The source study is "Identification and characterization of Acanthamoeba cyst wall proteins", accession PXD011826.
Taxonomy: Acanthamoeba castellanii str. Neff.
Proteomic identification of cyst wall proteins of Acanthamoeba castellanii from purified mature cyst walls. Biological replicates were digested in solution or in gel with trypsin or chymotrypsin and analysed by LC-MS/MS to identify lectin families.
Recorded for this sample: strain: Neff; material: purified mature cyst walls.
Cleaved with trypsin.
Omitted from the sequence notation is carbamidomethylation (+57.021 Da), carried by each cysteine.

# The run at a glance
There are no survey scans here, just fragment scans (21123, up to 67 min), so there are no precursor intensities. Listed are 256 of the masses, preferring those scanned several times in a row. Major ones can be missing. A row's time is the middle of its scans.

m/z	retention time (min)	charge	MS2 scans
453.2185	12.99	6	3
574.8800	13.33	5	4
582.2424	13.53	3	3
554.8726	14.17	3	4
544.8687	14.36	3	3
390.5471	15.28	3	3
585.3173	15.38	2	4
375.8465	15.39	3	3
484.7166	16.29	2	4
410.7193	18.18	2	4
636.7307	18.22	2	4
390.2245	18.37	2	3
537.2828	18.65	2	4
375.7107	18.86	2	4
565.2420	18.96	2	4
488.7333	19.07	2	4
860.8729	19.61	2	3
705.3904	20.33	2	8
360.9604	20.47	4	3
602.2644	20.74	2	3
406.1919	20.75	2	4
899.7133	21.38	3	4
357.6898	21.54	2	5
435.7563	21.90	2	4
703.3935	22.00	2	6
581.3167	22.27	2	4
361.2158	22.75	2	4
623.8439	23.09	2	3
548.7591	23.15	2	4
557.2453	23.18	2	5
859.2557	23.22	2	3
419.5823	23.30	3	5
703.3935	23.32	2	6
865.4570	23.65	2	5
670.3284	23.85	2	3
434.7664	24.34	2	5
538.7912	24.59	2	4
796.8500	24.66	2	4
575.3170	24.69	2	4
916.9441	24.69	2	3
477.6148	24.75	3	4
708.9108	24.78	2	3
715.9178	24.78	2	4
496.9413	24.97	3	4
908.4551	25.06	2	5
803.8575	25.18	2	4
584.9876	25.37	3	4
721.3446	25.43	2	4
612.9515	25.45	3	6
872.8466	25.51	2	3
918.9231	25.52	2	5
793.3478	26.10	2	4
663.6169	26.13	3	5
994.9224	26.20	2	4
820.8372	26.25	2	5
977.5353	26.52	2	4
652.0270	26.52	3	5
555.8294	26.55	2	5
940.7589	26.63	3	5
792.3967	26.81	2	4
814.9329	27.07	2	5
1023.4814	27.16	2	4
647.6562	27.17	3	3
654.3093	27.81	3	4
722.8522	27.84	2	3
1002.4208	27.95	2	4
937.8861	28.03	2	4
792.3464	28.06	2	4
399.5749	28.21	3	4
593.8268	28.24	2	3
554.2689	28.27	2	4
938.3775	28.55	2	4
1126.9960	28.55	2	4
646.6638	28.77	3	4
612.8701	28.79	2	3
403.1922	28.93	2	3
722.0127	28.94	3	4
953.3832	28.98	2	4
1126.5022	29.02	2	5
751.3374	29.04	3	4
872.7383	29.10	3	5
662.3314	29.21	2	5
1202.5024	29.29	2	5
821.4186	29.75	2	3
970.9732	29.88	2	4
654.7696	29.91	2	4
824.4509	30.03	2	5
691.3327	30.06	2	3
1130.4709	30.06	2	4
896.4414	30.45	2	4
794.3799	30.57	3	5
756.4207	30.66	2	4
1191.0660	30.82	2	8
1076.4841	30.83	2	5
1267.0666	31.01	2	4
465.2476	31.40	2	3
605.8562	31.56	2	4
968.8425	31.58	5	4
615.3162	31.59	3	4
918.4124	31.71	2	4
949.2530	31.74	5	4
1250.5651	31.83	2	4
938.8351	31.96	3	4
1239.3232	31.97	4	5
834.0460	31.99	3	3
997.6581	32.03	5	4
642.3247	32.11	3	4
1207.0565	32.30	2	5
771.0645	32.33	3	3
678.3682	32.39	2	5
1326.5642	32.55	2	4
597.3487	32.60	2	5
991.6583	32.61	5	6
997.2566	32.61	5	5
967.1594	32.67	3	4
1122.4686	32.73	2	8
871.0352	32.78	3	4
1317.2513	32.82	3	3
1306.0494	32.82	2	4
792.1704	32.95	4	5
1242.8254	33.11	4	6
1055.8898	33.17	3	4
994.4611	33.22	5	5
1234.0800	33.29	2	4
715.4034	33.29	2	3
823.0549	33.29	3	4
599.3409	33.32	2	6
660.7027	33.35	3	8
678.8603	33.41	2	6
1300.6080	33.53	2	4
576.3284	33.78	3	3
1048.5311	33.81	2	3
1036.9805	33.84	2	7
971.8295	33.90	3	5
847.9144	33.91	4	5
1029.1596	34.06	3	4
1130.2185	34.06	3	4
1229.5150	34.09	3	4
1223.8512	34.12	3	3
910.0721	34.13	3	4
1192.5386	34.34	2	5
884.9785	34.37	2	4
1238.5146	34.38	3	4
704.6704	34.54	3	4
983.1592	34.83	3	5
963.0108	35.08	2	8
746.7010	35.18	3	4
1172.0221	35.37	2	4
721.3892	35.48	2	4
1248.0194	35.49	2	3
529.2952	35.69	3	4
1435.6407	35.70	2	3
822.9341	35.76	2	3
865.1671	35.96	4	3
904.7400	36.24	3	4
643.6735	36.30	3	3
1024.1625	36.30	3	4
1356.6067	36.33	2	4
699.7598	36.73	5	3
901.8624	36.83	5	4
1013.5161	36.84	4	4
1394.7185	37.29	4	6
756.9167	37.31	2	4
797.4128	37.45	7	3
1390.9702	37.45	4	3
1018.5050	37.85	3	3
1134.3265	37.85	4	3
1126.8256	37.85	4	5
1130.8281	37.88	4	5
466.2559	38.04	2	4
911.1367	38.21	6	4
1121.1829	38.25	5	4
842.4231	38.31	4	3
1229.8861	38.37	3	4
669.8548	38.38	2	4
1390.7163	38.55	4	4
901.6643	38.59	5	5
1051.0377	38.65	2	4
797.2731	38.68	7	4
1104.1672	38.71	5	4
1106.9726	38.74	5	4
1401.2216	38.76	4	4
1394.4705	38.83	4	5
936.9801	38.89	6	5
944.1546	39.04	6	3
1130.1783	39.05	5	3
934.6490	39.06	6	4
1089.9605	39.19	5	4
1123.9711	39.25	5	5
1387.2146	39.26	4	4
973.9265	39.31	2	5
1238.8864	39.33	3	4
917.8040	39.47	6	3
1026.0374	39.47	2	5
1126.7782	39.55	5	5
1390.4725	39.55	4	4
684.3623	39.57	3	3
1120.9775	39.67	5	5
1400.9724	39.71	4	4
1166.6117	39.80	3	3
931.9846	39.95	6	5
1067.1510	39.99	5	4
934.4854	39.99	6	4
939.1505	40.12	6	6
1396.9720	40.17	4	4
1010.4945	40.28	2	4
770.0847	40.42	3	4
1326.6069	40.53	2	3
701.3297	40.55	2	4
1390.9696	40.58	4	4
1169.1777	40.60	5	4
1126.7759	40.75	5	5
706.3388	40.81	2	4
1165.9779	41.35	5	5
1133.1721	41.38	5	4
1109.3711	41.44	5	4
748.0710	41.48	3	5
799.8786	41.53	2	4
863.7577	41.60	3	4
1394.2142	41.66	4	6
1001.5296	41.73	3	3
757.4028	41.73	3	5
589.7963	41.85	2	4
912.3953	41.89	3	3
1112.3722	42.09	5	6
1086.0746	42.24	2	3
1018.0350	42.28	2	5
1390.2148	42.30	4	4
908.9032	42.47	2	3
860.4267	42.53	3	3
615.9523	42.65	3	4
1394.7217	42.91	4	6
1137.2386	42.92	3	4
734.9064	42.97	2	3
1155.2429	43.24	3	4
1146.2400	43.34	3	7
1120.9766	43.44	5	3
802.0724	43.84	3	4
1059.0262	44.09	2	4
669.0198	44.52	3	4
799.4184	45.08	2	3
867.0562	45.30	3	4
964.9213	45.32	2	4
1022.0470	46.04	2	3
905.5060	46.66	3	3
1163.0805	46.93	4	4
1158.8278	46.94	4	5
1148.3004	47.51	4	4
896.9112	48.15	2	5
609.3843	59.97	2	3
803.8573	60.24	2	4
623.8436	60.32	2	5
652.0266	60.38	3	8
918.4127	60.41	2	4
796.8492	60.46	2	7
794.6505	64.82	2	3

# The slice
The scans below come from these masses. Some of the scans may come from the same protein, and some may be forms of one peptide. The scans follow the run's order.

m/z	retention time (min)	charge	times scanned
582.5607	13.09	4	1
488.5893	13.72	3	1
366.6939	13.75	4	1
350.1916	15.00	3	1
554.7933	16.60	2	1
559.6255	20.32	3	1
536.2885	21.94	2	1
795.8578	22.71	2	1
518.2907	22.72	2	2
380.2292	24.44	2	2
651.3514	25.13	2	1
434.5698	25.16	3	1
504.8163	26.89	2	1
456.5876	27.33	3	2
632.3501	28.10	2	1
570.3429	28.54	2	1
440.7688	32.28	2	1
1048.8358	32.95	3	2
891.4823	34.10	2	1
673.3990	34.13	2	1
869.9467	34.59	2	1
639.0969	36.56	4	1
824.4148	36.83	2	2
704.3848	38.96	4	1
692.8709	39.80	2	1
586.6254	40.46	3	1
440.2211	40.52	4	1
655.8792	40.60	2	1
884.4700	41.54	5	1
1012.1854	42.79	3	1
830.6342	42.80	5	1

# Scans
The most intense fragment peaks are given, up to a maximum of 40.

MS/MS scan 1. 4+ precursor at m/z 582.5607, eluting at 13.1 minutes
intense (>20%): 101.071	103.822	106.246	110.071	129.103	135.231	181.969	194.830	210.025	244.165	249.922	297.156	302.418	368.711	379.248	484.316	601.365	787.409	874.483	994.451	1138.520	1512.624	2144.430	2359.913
Fragment matches:
244.165	y2
601.365	y5
874.483	y8
379.248	b3
129.103	y1-18
101.071	imm(Q)
110.071	imm(H)
Suggested sequence: KLHPDQQTTTTTTTTATQKPK
Assignment confidence: 0.60
Other contenders: other (prob. 0.40)
Source protein: RSL1D1 protein (ACA1_220170, L8GRK5), if the peptide is right

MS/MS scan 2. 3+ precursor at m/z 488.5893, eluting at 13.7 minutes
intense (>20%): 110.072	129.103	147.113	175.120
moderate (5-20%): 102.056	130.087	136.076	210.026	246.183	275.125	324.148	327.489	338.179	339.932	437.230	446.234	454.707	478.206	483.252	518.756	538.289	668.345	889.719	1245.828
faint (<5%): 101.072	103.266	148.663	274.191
Fragment matches:
147.113	y1
246.183	y2
538.289	y4
338.179	y5(2+)
518.756	y8(2+)
668.345	y10(2+)
129.103	y1-18
130.087	y1-17
275.125	internal HH
324.148	internal WH
437.230	internal LWH
102.056	imm(E)
110.072	imm(H)
136.076	imm(Y)
Suggested sequence: KLWHSHHYEVK
Assignment confidence: 0.99
Source protein: DUF1264 domain protein (ACA1_275590, L8GQW4)

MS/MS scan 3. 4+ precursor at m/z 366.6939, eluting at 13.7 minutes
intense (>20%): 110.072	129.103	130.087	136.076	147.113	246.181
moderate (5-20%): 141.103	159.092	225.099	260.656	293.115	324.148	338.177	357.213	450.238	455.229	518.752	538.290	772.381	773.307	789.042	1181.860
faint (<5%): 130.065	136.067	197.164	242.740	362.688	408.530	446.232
Same neutral mass as scan 2, in a different charge state and at about the same time. The peaks in common include scan 2's y1, y2, y4, y5(2+) and y8(2+).
Fragment matches:
147.113	y1
246.181	y2
538.290	y4
338.177	y5(2+)
518.752	y8(2+)
129.103	y1-18
130.087	y1-17
357.213	y3-18
455.229	b7-17(2+)
225.099	internal HS
293.115	internal YE
324.148	internal WH
110.072	imm(H)
136.076	imm(Y)
159.092	imm(W)
Suggested sequence: KLWHSHHYEVK
Assignment confidence: 0.99
Source protein: DUF1264 domain protein (ACA1_275590, L8GQW4)

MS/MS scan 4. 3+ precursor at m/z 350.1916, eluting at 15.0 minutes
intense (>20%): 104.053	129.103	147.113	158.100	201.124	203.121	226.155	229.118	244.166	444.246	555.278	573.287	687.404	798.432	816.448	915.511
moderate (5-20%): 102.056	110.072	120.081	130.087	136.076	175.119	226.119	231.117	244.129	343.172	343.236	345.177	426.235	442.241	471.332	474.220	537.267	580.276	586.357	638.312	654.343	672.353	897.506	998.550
Fragment matches:
147.113	y1
244.166	y2
343.236	y3
471.332	y4
586.357	y5
687.404	y6
816.448	y7
915.511	y8
231.117	b2
129.103	y1-18
130.087	y1-17
226.155	y2-18
798.432	y7-18
897.506	y8-18
203.121	a2
201.124	internal VE-28
229.118	internal VE
244.129	internal DK
345.177	internal TDK
444.246	internal TDKV
474.220	internal ETDK
102.056	imm(E)
104.053	imm(M)
Suggested sequence: MVETDKVPK via the M+2 peak
Assignment confidence: 0.99
Source protein: H/ACA ribonucleoprotein complex subunit (ACA1_362640, L8GGA8)

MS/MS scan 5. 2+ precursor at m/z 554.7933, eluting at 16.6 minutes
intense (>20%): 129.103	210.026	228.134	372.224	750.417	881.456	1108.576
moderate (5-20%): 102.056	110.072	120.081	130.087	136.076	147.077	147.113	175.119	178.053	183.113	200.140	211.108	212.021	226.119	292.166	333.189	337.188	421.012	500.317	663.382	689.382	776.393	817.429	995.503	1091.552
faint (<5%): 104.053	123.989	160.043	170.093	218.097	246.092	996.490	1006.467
Fragment matches:
147.113	y1
372.224	y3
500.317	y4
663.382	y5
750.417	y6
881.456	y7
995.503	y8
228.134	b2
129.103	y1-18
130.087	y1-17
211.108	b2-17
200.140	a2
1108.576	precursor
104.053	imm(M)
136.076	imm(Y)
Suggested sequence: LNMSYKPQK
Assignment confidence: 0.99
Source protein: Ribonuclease L inhibitor family protein (ACA1_325180, L8GQH0)

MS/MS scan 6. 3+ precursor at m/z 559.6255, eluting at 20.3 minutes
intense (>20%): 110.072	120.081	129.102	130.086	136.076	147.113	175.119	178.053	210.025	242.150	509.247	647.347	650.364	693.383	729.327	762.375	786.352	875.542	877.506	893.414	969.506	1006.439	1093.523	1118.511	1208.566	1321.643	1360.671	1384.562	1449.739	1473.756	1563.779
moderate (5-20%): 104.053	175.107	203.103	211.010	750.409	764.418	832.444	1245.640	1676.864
Fragment matches:
175.119	y1
647.347	y5
762.375	y6
893.414	y7
1093.523	y9
1208.566	y10
1321.643	y11
1449.739	y12
1563.779	y13
1676.864	precursor
104.053	imm(M)
Suggested sequence: INKLDSIMDSEQKR
Assignment confidence: 0.99
Source protein: Ribonuclease L inhibitor family protein (ACA1_325180, L8GQH0)

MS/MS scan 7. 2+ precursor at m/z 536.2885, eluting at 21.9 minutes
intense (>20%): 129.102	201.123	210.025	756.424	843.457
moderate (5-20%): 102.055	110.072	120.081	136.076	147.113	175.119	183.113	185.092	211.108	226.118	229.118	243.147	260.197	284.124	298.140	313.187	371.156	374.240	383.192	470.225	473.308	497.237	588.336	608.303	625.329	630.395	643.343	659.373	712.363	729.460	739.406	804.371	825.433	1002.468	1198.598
Fragment matches: none made
Suggested sequence: no peptide assigned

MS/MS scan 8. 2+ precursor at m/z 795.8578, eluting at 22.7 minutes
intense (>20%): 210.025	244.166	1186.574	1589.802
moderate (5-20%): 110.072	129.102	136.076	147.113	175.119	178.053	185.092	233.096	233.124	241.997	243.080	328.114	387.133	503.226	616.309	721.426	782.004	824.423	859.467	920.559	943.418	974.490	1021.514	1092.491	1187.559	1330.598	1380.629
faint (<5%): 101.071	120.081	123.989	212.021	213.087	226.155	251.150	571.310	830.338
Fragment matches:
147.113	y1
244.166	y2
859.467	y7
974.490	y8
1186.574	y10
129.102	y1-18
226.155	y2-18
243.080	b2-18
387.133	b4-18
233.096	a2
328.114	internal PDD
503.226	internal PYNQ
616.309	internal PYNQI
101.071	imm(Q)
136.076	imm(Y)
Suggested sequence: EMGSPDDPYNQIPK
Assignment confidence: 0.90
Source protein: START domain containing protein (ACA1_053400, L8H5Y9)

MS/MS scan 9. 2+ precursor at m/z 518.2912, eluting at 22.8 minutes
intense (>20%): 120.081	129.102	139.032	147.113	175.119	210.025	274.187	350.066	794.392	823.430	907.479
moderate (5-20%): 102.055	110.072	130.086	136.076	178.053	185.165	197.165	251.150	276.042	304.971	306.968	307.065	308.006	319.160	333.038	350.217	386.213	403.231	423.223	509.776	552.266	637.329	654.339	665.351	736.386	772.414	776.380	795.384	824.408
Fragment matches:
147.113	y1
423.223	y3
552.266	y4
665.351	y5
794.392	y6
907.479	y7
129.102	y1-18
130.086	y1-17
776.380	y6-18
509.776	precursor-17(2+)
102.055	imm(E)
120.081	imm(F)
Suggested sequence: KLEIEFEK
Assignment confidence: 0.99
Source protein: Uncharacterized protein (ACA1_376780, L8HHM4)

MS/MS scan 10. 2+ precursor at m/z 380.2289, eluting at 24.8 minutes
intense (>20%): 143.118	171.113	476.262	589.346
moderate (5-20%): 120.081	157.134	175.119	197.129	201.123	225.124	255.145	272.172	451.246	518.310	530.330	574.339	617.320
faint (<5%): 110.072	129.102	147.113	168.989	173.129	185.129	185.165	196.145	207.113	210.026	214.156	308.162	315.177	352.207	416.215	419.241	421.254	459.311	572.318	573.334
Fragment matches:
175.119	y1
272.172	y2
419.241	y3
476.262	y4
589.346	y5
171.113	b2
255.145	y2-17
572.318	y5-17
143.118	a2
120.081	imm(F)
Suggested sequence: AVLGFPR
Assignment confidence: 0.99
Source protein: Universal stress domain containing protein (ACA1_210670, L8GPP6)

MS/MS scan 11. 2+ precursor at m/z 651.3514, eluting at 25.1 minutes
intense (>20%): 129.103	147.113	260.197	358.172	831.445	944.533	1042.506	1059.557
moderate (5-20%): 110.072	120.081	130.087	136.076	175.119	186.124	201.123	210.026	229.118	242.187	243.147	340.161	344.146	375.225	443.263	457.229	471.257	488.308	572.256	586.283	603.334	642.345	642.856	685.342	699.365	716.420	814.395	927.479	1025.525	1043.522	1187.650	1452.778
Fragment matches: none made
Suggested sequence: unassigned

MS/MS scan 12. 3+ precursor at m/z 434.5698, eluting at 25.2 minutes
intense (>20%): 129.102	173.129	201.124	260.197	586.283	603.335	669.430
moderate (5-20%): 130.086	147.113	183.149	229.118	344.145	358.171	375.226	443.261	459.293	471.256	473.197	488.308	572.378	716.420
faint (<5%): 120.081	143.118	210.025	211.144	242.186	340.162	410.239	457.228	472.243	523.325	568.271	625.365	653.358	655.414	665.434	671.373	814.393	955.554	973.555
Fragment matches: none made
Suggested sequence: no confident match

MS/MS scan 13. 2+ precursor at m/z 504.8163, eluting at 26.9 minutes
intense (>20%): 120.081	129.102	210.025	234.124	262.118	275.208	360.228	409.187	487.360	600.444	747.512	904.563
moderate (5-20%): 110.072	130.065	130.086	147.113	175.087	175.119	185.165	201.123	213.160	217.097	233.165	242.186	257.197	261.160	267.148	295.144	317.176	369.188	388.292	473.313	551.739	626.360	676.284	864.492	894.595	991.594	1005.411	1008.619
Fragment matches:
147.113	y1
275.208	y2
388.292	y3
487.360	y4
600.444	y5
747.512	y6
262.118	b2
409.187	b3
129.102	y1-18
130.086	y1-17
257.197	y2-18
234.124	a2
1008.619	precursor
185.165	internal IV-28
213.160	internal IV
233.165	internal FI-28
242.186	internal IK
261.160	internal FI
267.148	internal FF-28
295.144	internal FF
360.228	internal FIV
473.313	internal FIVI
120.081	imm(F)
Suggested sequence: NFFIVIKK
Assignment confidence: 0.99
Source protein: Uncharacterized protein (ACA1_376780, L8HHM4)

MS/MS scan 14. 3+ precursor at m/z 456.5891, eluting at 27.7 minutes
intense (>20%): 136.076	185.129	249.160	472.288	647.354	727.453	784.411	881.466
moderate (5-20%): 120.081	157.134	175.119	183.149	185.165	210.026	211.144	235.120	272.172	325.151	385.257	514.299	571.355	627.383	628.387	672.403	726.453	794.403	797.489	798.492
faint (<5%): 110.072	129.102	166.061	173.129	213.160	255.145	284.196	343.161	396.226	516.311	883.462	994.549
Fragment matches:
175.119	y1
516.311	y4
647.354	y5
784.411	y6
881.466	y7
994.549	y8
249.160	a2
183.149	internal PL-28
185.165	internal VI-28
211.144	internal PL
213.160	internal VI
235.120	internal PH
110.072	imm(H)
136.076	imm(Y)
Suggested sequence: IYPLPHMEVIR
Assignment confidence: 0.98
Source protein: Succinate dehydrogenase [ubiquinone] iron-sulfur subunit, mitochondrial (ACA1_352050, L8GDM2)
Further peaks fit a co-eluting peptide: IAVIELPR, 2+, precursor 455.79. Ions: b2 185.129, y2 272.172, b3 284.196, y3 385.257, y4 514.299, y5 627.383, y6 726.453, y7 797.489

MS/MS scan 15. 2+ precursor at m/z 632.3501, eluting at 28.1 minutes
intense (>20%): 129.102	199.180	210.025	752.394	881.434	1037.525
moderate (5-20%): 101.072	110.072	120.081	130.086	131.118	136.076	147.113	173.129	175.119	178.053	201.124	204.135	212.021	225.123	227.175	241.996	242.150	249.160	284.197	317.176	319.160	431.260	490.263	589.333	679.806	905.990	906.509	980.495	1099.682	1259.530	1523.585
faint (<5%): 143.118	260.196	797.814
Fragment matches:
175.119	y1
490.263	y4
589.333	y5
752.394	y6
881.434	y7
980.495	y8
1037.525	y9
227.175	b2
284.197	b3
199.180	a2
136.076	imm(Y)
Suggested sequence: LIGVEYVVSER
Assignment confidence: 0.99
Source protein: DUF1264 domain protein (ACA1_275590, L8GQW4)

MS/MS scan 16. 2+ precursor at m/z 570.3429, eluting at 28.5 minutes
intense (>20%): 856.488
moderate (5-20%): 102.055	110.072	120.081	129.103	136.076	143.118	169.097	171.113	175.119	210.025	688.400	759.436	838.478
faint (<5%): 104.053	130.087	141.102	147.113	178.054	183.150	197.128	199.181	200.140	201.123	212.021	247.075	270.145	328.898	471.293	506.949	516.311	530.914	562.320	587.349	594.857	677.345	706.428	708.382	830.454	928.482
Fragment matches:
175.119	y1
516.311	y4
587.349	y5
688.400	y6
759.436	y7
856.488	y8
171.113	b2
838.478	y8-18
143.118	a2
141.102	internal PA-28
169.097	internal PA
270.145	internal PAT
102.055	imm(E)
Suggested sequence: GIIPATAEVLR
Assignment confidence: 0.99
Source protein: START domain containing protein (ACA1_053400, L8H5Y9)

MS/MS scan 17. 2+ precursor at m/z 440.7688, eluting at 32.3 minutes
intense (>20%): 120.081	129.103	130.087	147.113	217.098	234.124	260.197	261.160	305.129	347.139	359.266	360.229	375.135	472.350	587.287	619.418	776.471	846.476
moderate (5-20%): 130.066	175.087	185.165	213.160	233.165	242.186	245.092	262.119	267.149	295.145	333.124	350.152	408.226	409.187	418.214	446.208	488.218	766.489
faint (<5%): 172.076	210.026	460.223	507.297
Compared with scan 13, the neutral mass is about 128.10 Da lighter. Recurring here: that scan's b2, b3 and y1. Moved by the same mass: that scan's y3 to 260.197 (y2 here), y4 to 359.266 (y3 here), y5 to 472.350 (y4 here), y6 to 619.418 (y5 here).
Fragment matches:
147.113	y1
260.197	y2
359.266	y3
472.350	y4
619.418	y5
766.489	y6
262.119	b2
409.187	b3
129.103	y1-18
130.087	y1-17
242.186	y2-18
245.092	b2-17
234.124	a2
185.165	internal IV-28
213.160	internal IV
233.165	internal FI-28
261.160	internal FI
267.149	internal FF-28
295.145	internal FF
360.229	internal FIV
408.226	internal FFI
507.297	internal FFIV
120.081	imm(F)
Suggested sequence: NFFIVIK
Assignment confidence: 0.99
Source protein: Uncharacterized protein (ACA1_376780, L8HHM4)

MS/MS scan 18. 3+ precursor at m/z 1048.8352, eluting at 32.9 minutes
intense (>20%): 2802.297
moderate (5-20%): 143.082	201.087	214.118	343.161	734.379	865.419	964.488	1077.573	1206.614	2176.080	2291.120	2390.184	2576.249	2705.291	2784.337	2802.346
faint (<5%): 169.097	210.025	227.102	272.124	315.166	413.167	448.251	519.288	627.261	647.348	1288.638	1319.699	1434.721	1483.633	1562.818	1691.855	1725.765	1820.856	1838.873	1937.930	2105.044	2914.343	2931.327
Fragment matches: none made
Suggested sequence: no confident match

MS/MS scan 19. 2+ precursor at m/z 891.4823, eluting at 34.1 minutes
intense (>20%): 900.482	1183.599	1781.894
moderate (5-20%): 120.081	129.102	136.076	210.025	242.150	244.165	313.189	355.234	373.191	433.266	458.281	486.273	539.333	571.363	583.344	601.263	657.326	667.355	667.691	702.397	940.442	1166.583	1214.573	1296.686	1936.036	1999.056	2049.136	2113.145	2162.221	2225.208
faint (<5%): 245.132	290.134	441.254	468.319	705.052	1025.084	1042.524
Fragment matches:
244.165	y2
583.344	y5
900.482	y8
1183.599	y11
245.132	b2
373.191	b4
486.273	b5
129.102	y1-18
1166.583	y11-17
458.281	a5
242.150	internal LAG
355.234	internal LAGL
601.263	internal PADPGY
657.326	internal PGYPEI
136.076	imm(Y)
Suggested sequence: MLAGLLPADPGYPEIPK
Assignment confidence: 0.99
Source protein: Ribonuclease L inhibitor family protein (ACA1_325180, L8GQH0)

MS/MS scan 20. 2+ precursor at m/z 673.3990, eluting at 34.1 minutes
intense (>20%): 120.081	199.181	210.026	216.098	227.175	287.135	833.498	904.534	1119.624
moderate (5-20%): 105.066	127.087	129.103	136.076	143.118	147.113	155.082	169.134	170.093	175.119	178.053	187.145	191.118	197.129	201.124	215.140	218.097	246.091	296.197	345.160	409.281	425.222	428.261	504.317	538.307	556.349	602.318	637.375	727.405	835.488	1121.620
Fragment matches:
147.113	y1
425.222	y3
538.307	y4
637.375	y5
833.498	y7
904.534	y8
1119.624	y10
227.175	b2
129.103	y1-18
296.197	b3-18
199.181	a2
169.134	internal PV-28
197.129	internal PV
201.124	internal IS
216.098	internal SQ
287.135	internal SQA
409.281	internal PVVL
556.349	internal PVVLF
120.081	imm(F)
Suggested sequence: LISQAPVVLFMK
Assignment confidence: 0.99
Source protein: Glutaredoxin, putative (ACA1_048560, L8GD26)

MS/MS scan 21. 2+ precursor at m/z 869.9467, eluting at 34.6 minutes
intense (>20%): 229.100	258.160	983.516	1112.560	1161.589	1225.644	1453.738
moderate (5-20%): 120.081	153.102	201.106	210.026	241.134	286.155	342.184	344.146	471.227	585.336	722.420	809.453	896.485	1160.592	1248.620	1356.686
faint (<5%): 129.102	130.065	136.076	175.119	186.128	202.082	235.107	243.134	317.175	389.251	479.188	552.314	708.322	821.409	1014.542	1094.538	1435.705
Fragment matches:
175.119	y1
389.251	y3
552.314	y4
722.420	y6
809.453	y7
896.485	y8
983.516	y9
1112.560	y10
1225.644	y11
1356.686	y12
1453.738	y13
286.155	b2
258.160	a2
201.106	internal PM-28
229.100	internal PM
243.134	internal LE
342.184	internal PML
471.227	internal PMLE
136.076	imm(Y)
Suggested sequence: WVPMLESSSGLYTLR
Assignment confidence: 0.99
Source protein: Uncharacterized protein (ACA1_059480, L8GYP6)

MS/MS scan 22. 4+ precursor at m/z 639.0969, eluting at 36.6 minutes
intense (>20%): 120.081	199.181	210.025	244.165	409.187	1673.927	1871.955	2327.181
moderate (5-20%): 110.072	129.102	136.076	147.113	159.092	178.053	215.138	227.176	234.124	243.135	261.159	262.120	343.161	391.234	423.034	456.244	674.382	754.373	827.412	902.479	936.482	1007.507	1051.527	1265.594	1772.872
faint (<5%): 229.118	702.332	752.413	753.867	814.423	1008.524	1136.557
Fragment matches:
147.113	y1
244.165	y2
391.234	y3
674.382	y6
1007.507	y9
1136.557	y10
1265.594	y11
1772.872	y15
1871.955	y16
936.482	y16(2+)
2327.181	y21
227.176	b2
129.102	y1-18
199.181	a2
215.138	internal EL-28
229.118	internal LD
243.135	internal EL
343.161	internal GGLD
110.072	imm(H)
120.081	imm(F)
Suggested sequence: LIGGLDIVKELHEEGEFPSVFPK
Assignment confidence: 0.90
Source protein: Glutaredoxin, putative (ACA1_048560, L8GD26)

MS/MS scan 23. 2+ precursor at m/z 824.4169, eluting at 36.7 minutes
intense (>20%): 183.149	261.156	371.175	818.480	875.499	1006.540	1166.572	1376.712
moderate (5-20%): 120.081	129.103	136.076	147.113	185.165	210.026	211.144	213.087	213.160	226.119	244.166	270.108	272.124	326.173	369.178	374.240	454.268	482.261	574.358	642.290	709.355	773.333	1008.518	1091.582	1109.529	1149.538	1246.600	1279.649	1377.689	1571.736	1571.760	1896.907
Fragment matches:
147.113	y1
261.156	y2
374.240	y3
574.358	y5
818.480	y7
875.499	y8
1006.540	y9
1166.572	y10
1279.649	y11
1376.712	y12
272.124	b3
369.178	b4
482.261	b5
642.290	b6
773.333	b7
1149.538	y10-17
129.103	a2
454.268	a5
183.149	internal PI-28
211.144	internal PI
213.087	internal DP
270.108	internal GDP
326.173	internal DPI
371.175	internal PIC
120.081	imm(F)
Suggested sequence: VGDPICMGPFSLLNK
Assignment confidence: 0.99
Source protein: H/ACA ribonucleoprotein complex subunit (ACA1_362640, L8GGA8)

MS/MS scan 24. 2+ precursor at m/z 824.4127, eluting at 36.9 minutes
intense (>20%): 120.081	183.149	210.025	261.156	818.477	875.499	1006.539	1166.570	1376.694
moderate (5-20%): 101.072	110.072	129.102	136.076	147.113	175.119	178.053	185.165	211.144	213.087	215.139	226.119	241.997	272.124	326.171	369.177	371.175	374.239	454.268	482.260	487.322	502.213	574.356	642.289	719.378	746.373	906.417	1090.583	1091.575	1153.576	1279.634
Same precursor as scan 23 and at about the same time. The peaks in common include scan 23's y2, y3, y5, y7, y8, y9, y10 and y12.
Fragment matches:
147.113	y1
261.156	y2
374.239	y3
487.322	y4
574.356	y5
818.477	y7
875.499	y8
1006.539	y9
1166.570	y10
1376.694	y12
746.373	y13(2+)
272.124	b3
369.177	b4
482.260	b5
642.289	b6
129.102	a2
454.268	a5
183.149	internal PI-28
211.144	internal PI
213.087	internal DP
326.171	internal DPI
371.175	internal PIC
502.213	internal PICM
120.081	imm(F)
Suggested sequence: VGDPICMGPFSLLNK
Assignment confidence: 0.99
Source protein: H/ACA ribonucleoprotein complex subunit (ACA1_362640, L8GGA8)

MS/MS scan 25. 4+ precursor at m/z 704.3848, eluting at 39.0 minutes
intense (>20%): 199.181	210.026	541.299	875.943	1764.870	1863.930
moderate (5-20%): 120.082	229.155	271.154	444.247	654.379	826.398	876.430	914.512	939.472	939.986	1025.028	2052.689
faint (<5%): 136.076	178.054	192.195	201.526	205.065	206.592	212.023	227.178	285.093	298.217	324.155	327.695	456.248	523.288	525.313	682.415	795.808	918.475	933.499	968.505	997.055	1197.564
Fragment matches: none made
Suggested sequence: unidentified

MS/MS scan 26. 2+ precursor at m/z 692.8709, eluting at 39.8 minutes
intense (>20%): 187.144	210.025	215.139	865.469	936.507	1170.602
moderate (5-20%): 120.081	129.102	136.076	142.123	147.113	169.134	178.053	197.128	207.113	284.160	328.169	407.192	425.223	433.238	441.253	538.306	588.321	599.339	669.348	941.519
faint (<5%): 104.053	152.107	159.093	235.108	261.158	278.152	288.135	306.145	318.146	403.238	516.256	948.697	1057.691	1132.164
Fragment matches:
147.113	y1
278.152	y2
425.223	y3
538.306	y4
669.348	y5
865.469	y7
433.238	y7(2+)
936.507	y8
1170.602	y10
215.139	b2
129.102	y1-18
197.128	b2-18
284.160	b3-18
187.144	a2
207.113	internal SF-28
235.108	internal SF
261.158	internal LF
288.135	internal SFA-18
306.145	internal SFA
328.169	internal PVM
407.192	internal TSFA
441.253	internal PVML
588.321	internal PVMLF
104.053	imm(M)
120.081	imm(F)
Suggested sequence: LTSFAPVMLFMK
Assignment confidence: 0.99
Source protein: Glutaredoxin, putative (ACA1_048560, L8GD26)

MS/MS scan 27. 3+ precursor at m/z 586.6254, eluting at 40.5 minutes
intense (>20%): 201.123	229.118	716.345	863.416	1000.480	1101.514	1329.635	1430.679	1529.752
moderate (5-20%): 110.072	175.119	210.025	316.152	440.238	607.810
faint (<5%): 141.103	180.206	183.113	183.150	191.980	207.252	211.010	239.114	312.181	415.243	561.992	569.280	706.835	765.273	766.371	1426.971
Fragment matches:
175.119	y1
312.181	y2
440.238	y3
569.280	y4
716.345	y5
863.416	y6
1000.480	y7
1101.514	y8
607.810	y9(2+)
1329.635	y10
1430.679	y11
1529.752	y12
229.118	b2
706.835	y11-18(2+)
201.123	a2
239.114	internal TH
316.152	internal VTD
110.072	imm(H)
Suggested sequence: DLVTDLTHFFEQHR
Assignment confidence: 0.99
Source protein: Succinate dehydrogenase [ubiquinone] iron-sulfur subunit, mitochondrial (ACA1_352050, L8GDM2)

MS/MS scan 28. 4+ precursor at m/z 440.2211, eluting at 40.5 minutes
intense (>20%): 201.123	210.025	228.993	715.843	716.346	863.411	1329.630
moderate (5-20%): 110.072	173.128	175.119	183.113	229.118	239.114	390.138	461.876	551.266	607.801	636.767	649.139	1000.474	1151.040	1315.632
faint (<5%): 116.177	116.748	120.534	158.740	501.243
Same neutral mass as scan 27, at another charge and at about the same time. Shared peaks include scan 27's b2, y1, y5, y6, y7, y9(2+) and y10.
Fragment matches:
175.119	y1
716.346	y5
863.411	y6
1000.474	y7
551.266	y8(2+)
607.801	y9(2+)
1329.630	y10
715.843	y11(2+)
229.118	b2
201.123	a2
239.114	internal TH
110.072	imm(H)
Suggested sequence: DLVTDLTHFFEQHR
Assignment confidence: 0.99
Source protein: Succinate dehydrogenase [ubiquinone] iron-sulfur subunit, mitochondrial (ACA1_352050, L8GDM2)

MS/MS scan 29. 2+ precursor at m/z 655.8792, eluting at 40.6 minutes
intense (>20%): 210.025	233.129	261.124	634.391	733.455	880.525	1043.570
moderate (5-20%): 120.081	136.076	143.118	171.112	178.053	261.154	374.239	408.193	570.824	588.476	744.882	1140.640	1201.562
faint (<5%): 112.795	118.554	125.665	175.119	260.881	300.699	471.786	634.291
Fragment matches:
261.154	y3
374.239	y4
634.391	y6
733.455	y7
880.525	y8
1140.640	y10
570.824	y10(2+)
171.112	b2
143.118	a2
233.129	internal PY-28
261.124	internal PY
408.193	internal PYF
120.081	imm(F)
136.076	imm(Y)
Suggested sequence: AVPYFVFLLGGK
Assignment confidence: 0.99
Source protein: Glutaredoxin, putative (ACA1_048560, L8GD26)

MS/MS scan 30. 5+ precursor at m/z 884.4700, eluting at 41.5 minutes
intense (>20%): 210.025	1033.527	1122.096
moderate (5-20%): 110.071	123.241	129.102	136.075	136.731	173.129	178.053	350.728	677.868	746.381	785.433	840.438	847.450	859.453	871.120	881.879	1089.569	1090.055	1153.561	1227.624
Fragment matches:
746.381	y7
859.453	y8
847.450	y15(2+)
1089.569	y19(2+)
840.438	y22(3+)
677.868	b11(2+)
871.120	b22(3+)
110.071	imm(H)
136.075	imm(Y)
Suggested sequence: IREAYLHPQFVTDVTKPMLIEEIIDQEVLHLSGGELQR via the M+1 peak
Assignment confidence: 0.55
Other contenders: other (prob. 0.45)
Source protein: Ribonuclease L inhibitor family protein (ACA1_325180, L8GQH0), if the peptide is right

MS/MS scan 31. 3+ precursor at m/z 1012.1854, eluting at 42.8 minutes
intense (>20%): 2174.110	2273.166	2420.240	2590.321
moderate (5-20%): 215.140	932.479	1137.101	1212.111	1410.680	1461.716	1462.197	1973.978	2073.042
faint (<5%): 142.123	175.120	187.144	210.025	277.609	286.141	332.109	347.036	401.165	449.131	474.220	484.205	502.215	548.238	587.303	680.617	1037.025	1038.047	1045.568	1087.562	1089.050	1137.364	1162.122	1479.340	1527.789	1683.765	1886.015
Fragment matches:
175.120	y1
932.479	y8
1045.568	y9
1973.978	y17
2073.042	y18
1037.025	y18(2+)
2174.110	y19
1087.562	y19(2+)
2273.166	y20
1137.101	y20(2+)
2420.240	y21
2590.321	y23
1410.680	y25(2+)
215.140	b2
502.215	b5
484.205	b5-18
187.144	a2
474.220	a5
286.141	internal DGL
332.109	internal TDD
401.165	internal DDGL
Suggested sequence: ITDDGLFVTVVNSIERDDIPVEEGFVR
Assignment confidence: 0.90
Source protein: START domain containing protein (ACA1_053400, L8H5Y9)

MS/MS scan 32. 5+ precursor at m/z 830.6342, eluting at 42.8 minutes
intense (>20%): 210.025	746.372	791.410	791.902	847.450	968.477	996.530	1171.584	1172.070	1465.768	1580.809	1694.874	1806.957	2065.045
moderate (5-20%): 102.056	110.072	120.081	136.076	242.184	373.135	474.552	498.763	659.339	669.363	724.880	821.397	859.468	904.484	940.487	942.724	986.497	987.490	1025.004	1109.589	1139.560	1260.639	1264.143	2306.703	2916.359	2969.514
Fragment matches:
659.339	y6
746.372	y7
859.468	y8
996.530	y9
498.763	y9(2+)
1109.589	y10
669.363	y12(2+)
1465.768	y13
1580.809	y14
847.450	y15(2+)
1806.957	y16
2065.045	y18
1171.584	b20(2+)
724.880	y13-17(2+)
821.397	b7-18
968.477	b8-18
102.056	a1
373.135	internal DQE
110.072	imm(H)
120.081	imm(F)
136.076	imm(Y)
Suggested sequence: EAYLHPQFVTDVTKPMLIEEIIDQEVLHLSGGELQR via the M+1 peak
Assignment confidence: 0.90
Source protein: Ribonuclease L inhibitor family protein (ACA1_325180, L8GQH0)

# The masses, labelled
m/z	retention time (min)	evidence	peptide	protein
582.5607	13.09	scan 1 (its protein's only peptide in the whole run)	KLHPDQQTTTTTTTTATQKPK (uncertain)	RSL1D1 protein (L8GRK5), if the peptide is right (rests on one peptide)
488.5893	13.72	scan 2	KLWHSHHYEVK	DUF1264 domain protein (L8GQW4)
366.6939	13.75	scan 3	KLWHSHHYEVK	DUF1264 domain protein (L8GQW4)
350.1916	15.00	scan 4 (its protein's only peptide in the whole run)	MVETDKVPK via the M+2 peak	H/ACA ribonucleoprotein complex subunit (L8GGA8) (rests on one peptide)
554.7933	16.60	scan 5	LNMSYKPQK	Ribonuclease L inhibitor family protein (L8GQH0)
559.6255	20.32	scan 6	INKLDSIMDSEQKR	Ribonuclease L inhibitor family protein (L8GQH0)
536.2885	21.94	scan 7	no label	-
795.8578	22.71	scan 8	EMGSPDDPYNQIPK	START domain containing protein (L8H5Y9)
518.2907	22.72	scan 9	KLEIEFEK	Uncharacterized protein (L8HHM4)
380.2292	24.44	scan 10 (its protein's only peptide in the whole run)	AVLGFPR	Universal stress domain containing protein (L8GPP6) (rests on one peptide)
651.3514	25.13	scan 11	no label	-
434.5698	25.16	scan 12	no label	-
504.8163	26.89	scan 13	NFFIVIKK	Uncharacterized protein (L8HHM4)
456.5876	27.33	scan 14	IYPLPHMEVIR	Succinate dehydrogenase [ubiquinone] iron-sulfur subunit, mitochondrial (L8GDM2)
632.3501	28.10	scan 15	LIGVEYVVSER	DUF1264 domain protein (L8GQW4)
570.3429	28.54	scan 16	GIIPATAEVLR	START domain containing protein (L8H5Y9)
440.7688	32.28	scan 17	NFFIVIK	Uncharacterized protein (L8HHM4)
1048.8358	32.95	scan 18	no label	-
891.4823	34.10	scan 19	MLAGLLPADPGYPEIPK	Ribonuclease L inhibitor family protein (L8GQH0)
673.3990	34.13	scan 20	LISQAPVVLFMK	Glutaredoxin, putative (L8GD26)
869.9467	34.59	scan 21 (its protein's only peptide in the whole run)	WVPMLESSSGLYTLR	Uncharacterized protein (L8GYP6) (rests on one peptide)
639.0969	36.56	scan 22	LIGGLDIVKELHEEGEFPSVFPK	Glutaredoxin, putative (L8GD26)
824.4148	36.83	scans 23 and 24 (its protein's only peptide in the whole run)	VGDPICMGPFSLLNK	H/ACA ribonucleoprotein complex subunit (L8GGA8) (rests on one peptide)
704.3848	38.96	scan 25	no label	-
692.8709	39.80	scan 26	LTSFAPVMLFMK	Glutaredoxin, putative (L8GD26)
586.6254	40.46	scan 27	DLVTDLTHFFEQHR	Succinate dehydrogenase [ubiquinone] iron-sulfur subunit, mitochondrial (L8GDM2)
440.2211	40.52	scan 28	DLVTDLTHFFEQHR	Succinate dehydrogenase [ubiquinone] iron-sulfur subunit, mitochondrial (L8GDM2)
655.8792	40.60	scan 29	AVPYFVFLLGGK	Glutaredoxin, putative (L8GD26)
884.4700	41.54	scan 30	IREAYLHPQFVTDVTKPMLIEEIIDQEVLHLSGGELQR via the M+1 peak (uncertain)	Ribonuclease L inhibitor family protein (L8GQH0), if the peptide is right
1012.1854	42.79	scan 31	ITDDGLFVTVVNSIERDDIPVEEGFVR	START domain containing protein (L8H5Y9)
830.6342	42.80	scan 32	EAYLHPQFVTDVTKPMLIEEIIDQEVLHLSGGELQR via the M+1 peak	Ribonuclease L inhibitor family protein (L8GQH0)

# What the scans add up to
- Scans 2, 3 and 15: 2 peptides of DUF1264 domain protein (ACA1_275590, L8GQW4). These scans cover residues 73-83 and 94-104 of its 233 residues.
- Scans 4, 23 and 24: 2 peptides of H/ACA ribonucleoprotein complex subunit (ACA1_362640, L8GGA8). These scans cover residues 74-82 and 125-139 of its 204 residues.
- Scans 5, 6, 19 and 32: 4 peptides of Ribonuclease L inhibitor family protein (ACA1_325180, L8GQH0). These scans cover residues 401-426, 445-480 and 588-601 of its 613 residues. Scan 30 may belong here too.
- Scans 8, 16 and 31: 3 peptides of START domain containing protein (ACA1_053400, L8H5Y9). These scans cover residues 25-38, 98-108 and 163-189 of its 359 residues.
- Scans 9, 13 and 17: 3 peptides of Uncharacterized protein (ACA1_376780, L8HHM4). These scans cover residues 73-88 of its 91 residues.
- Scans 14, 27 and 28: 2 peptides of Succinate dehydrogenase [ubiquinone] iron-sulfur subunit, mitochondrial (ACA1_352050, L8GDM2). These scans cover residues 139-163 of its 269 residues.
- Scans 20, 22, 26 and 29: 4 peptides of Glutaredoxin, putative (ACA1_048560, L8GD26). These scans cover residues 72-83, 144-155, 213-235 and 247-258 of its 341 residues.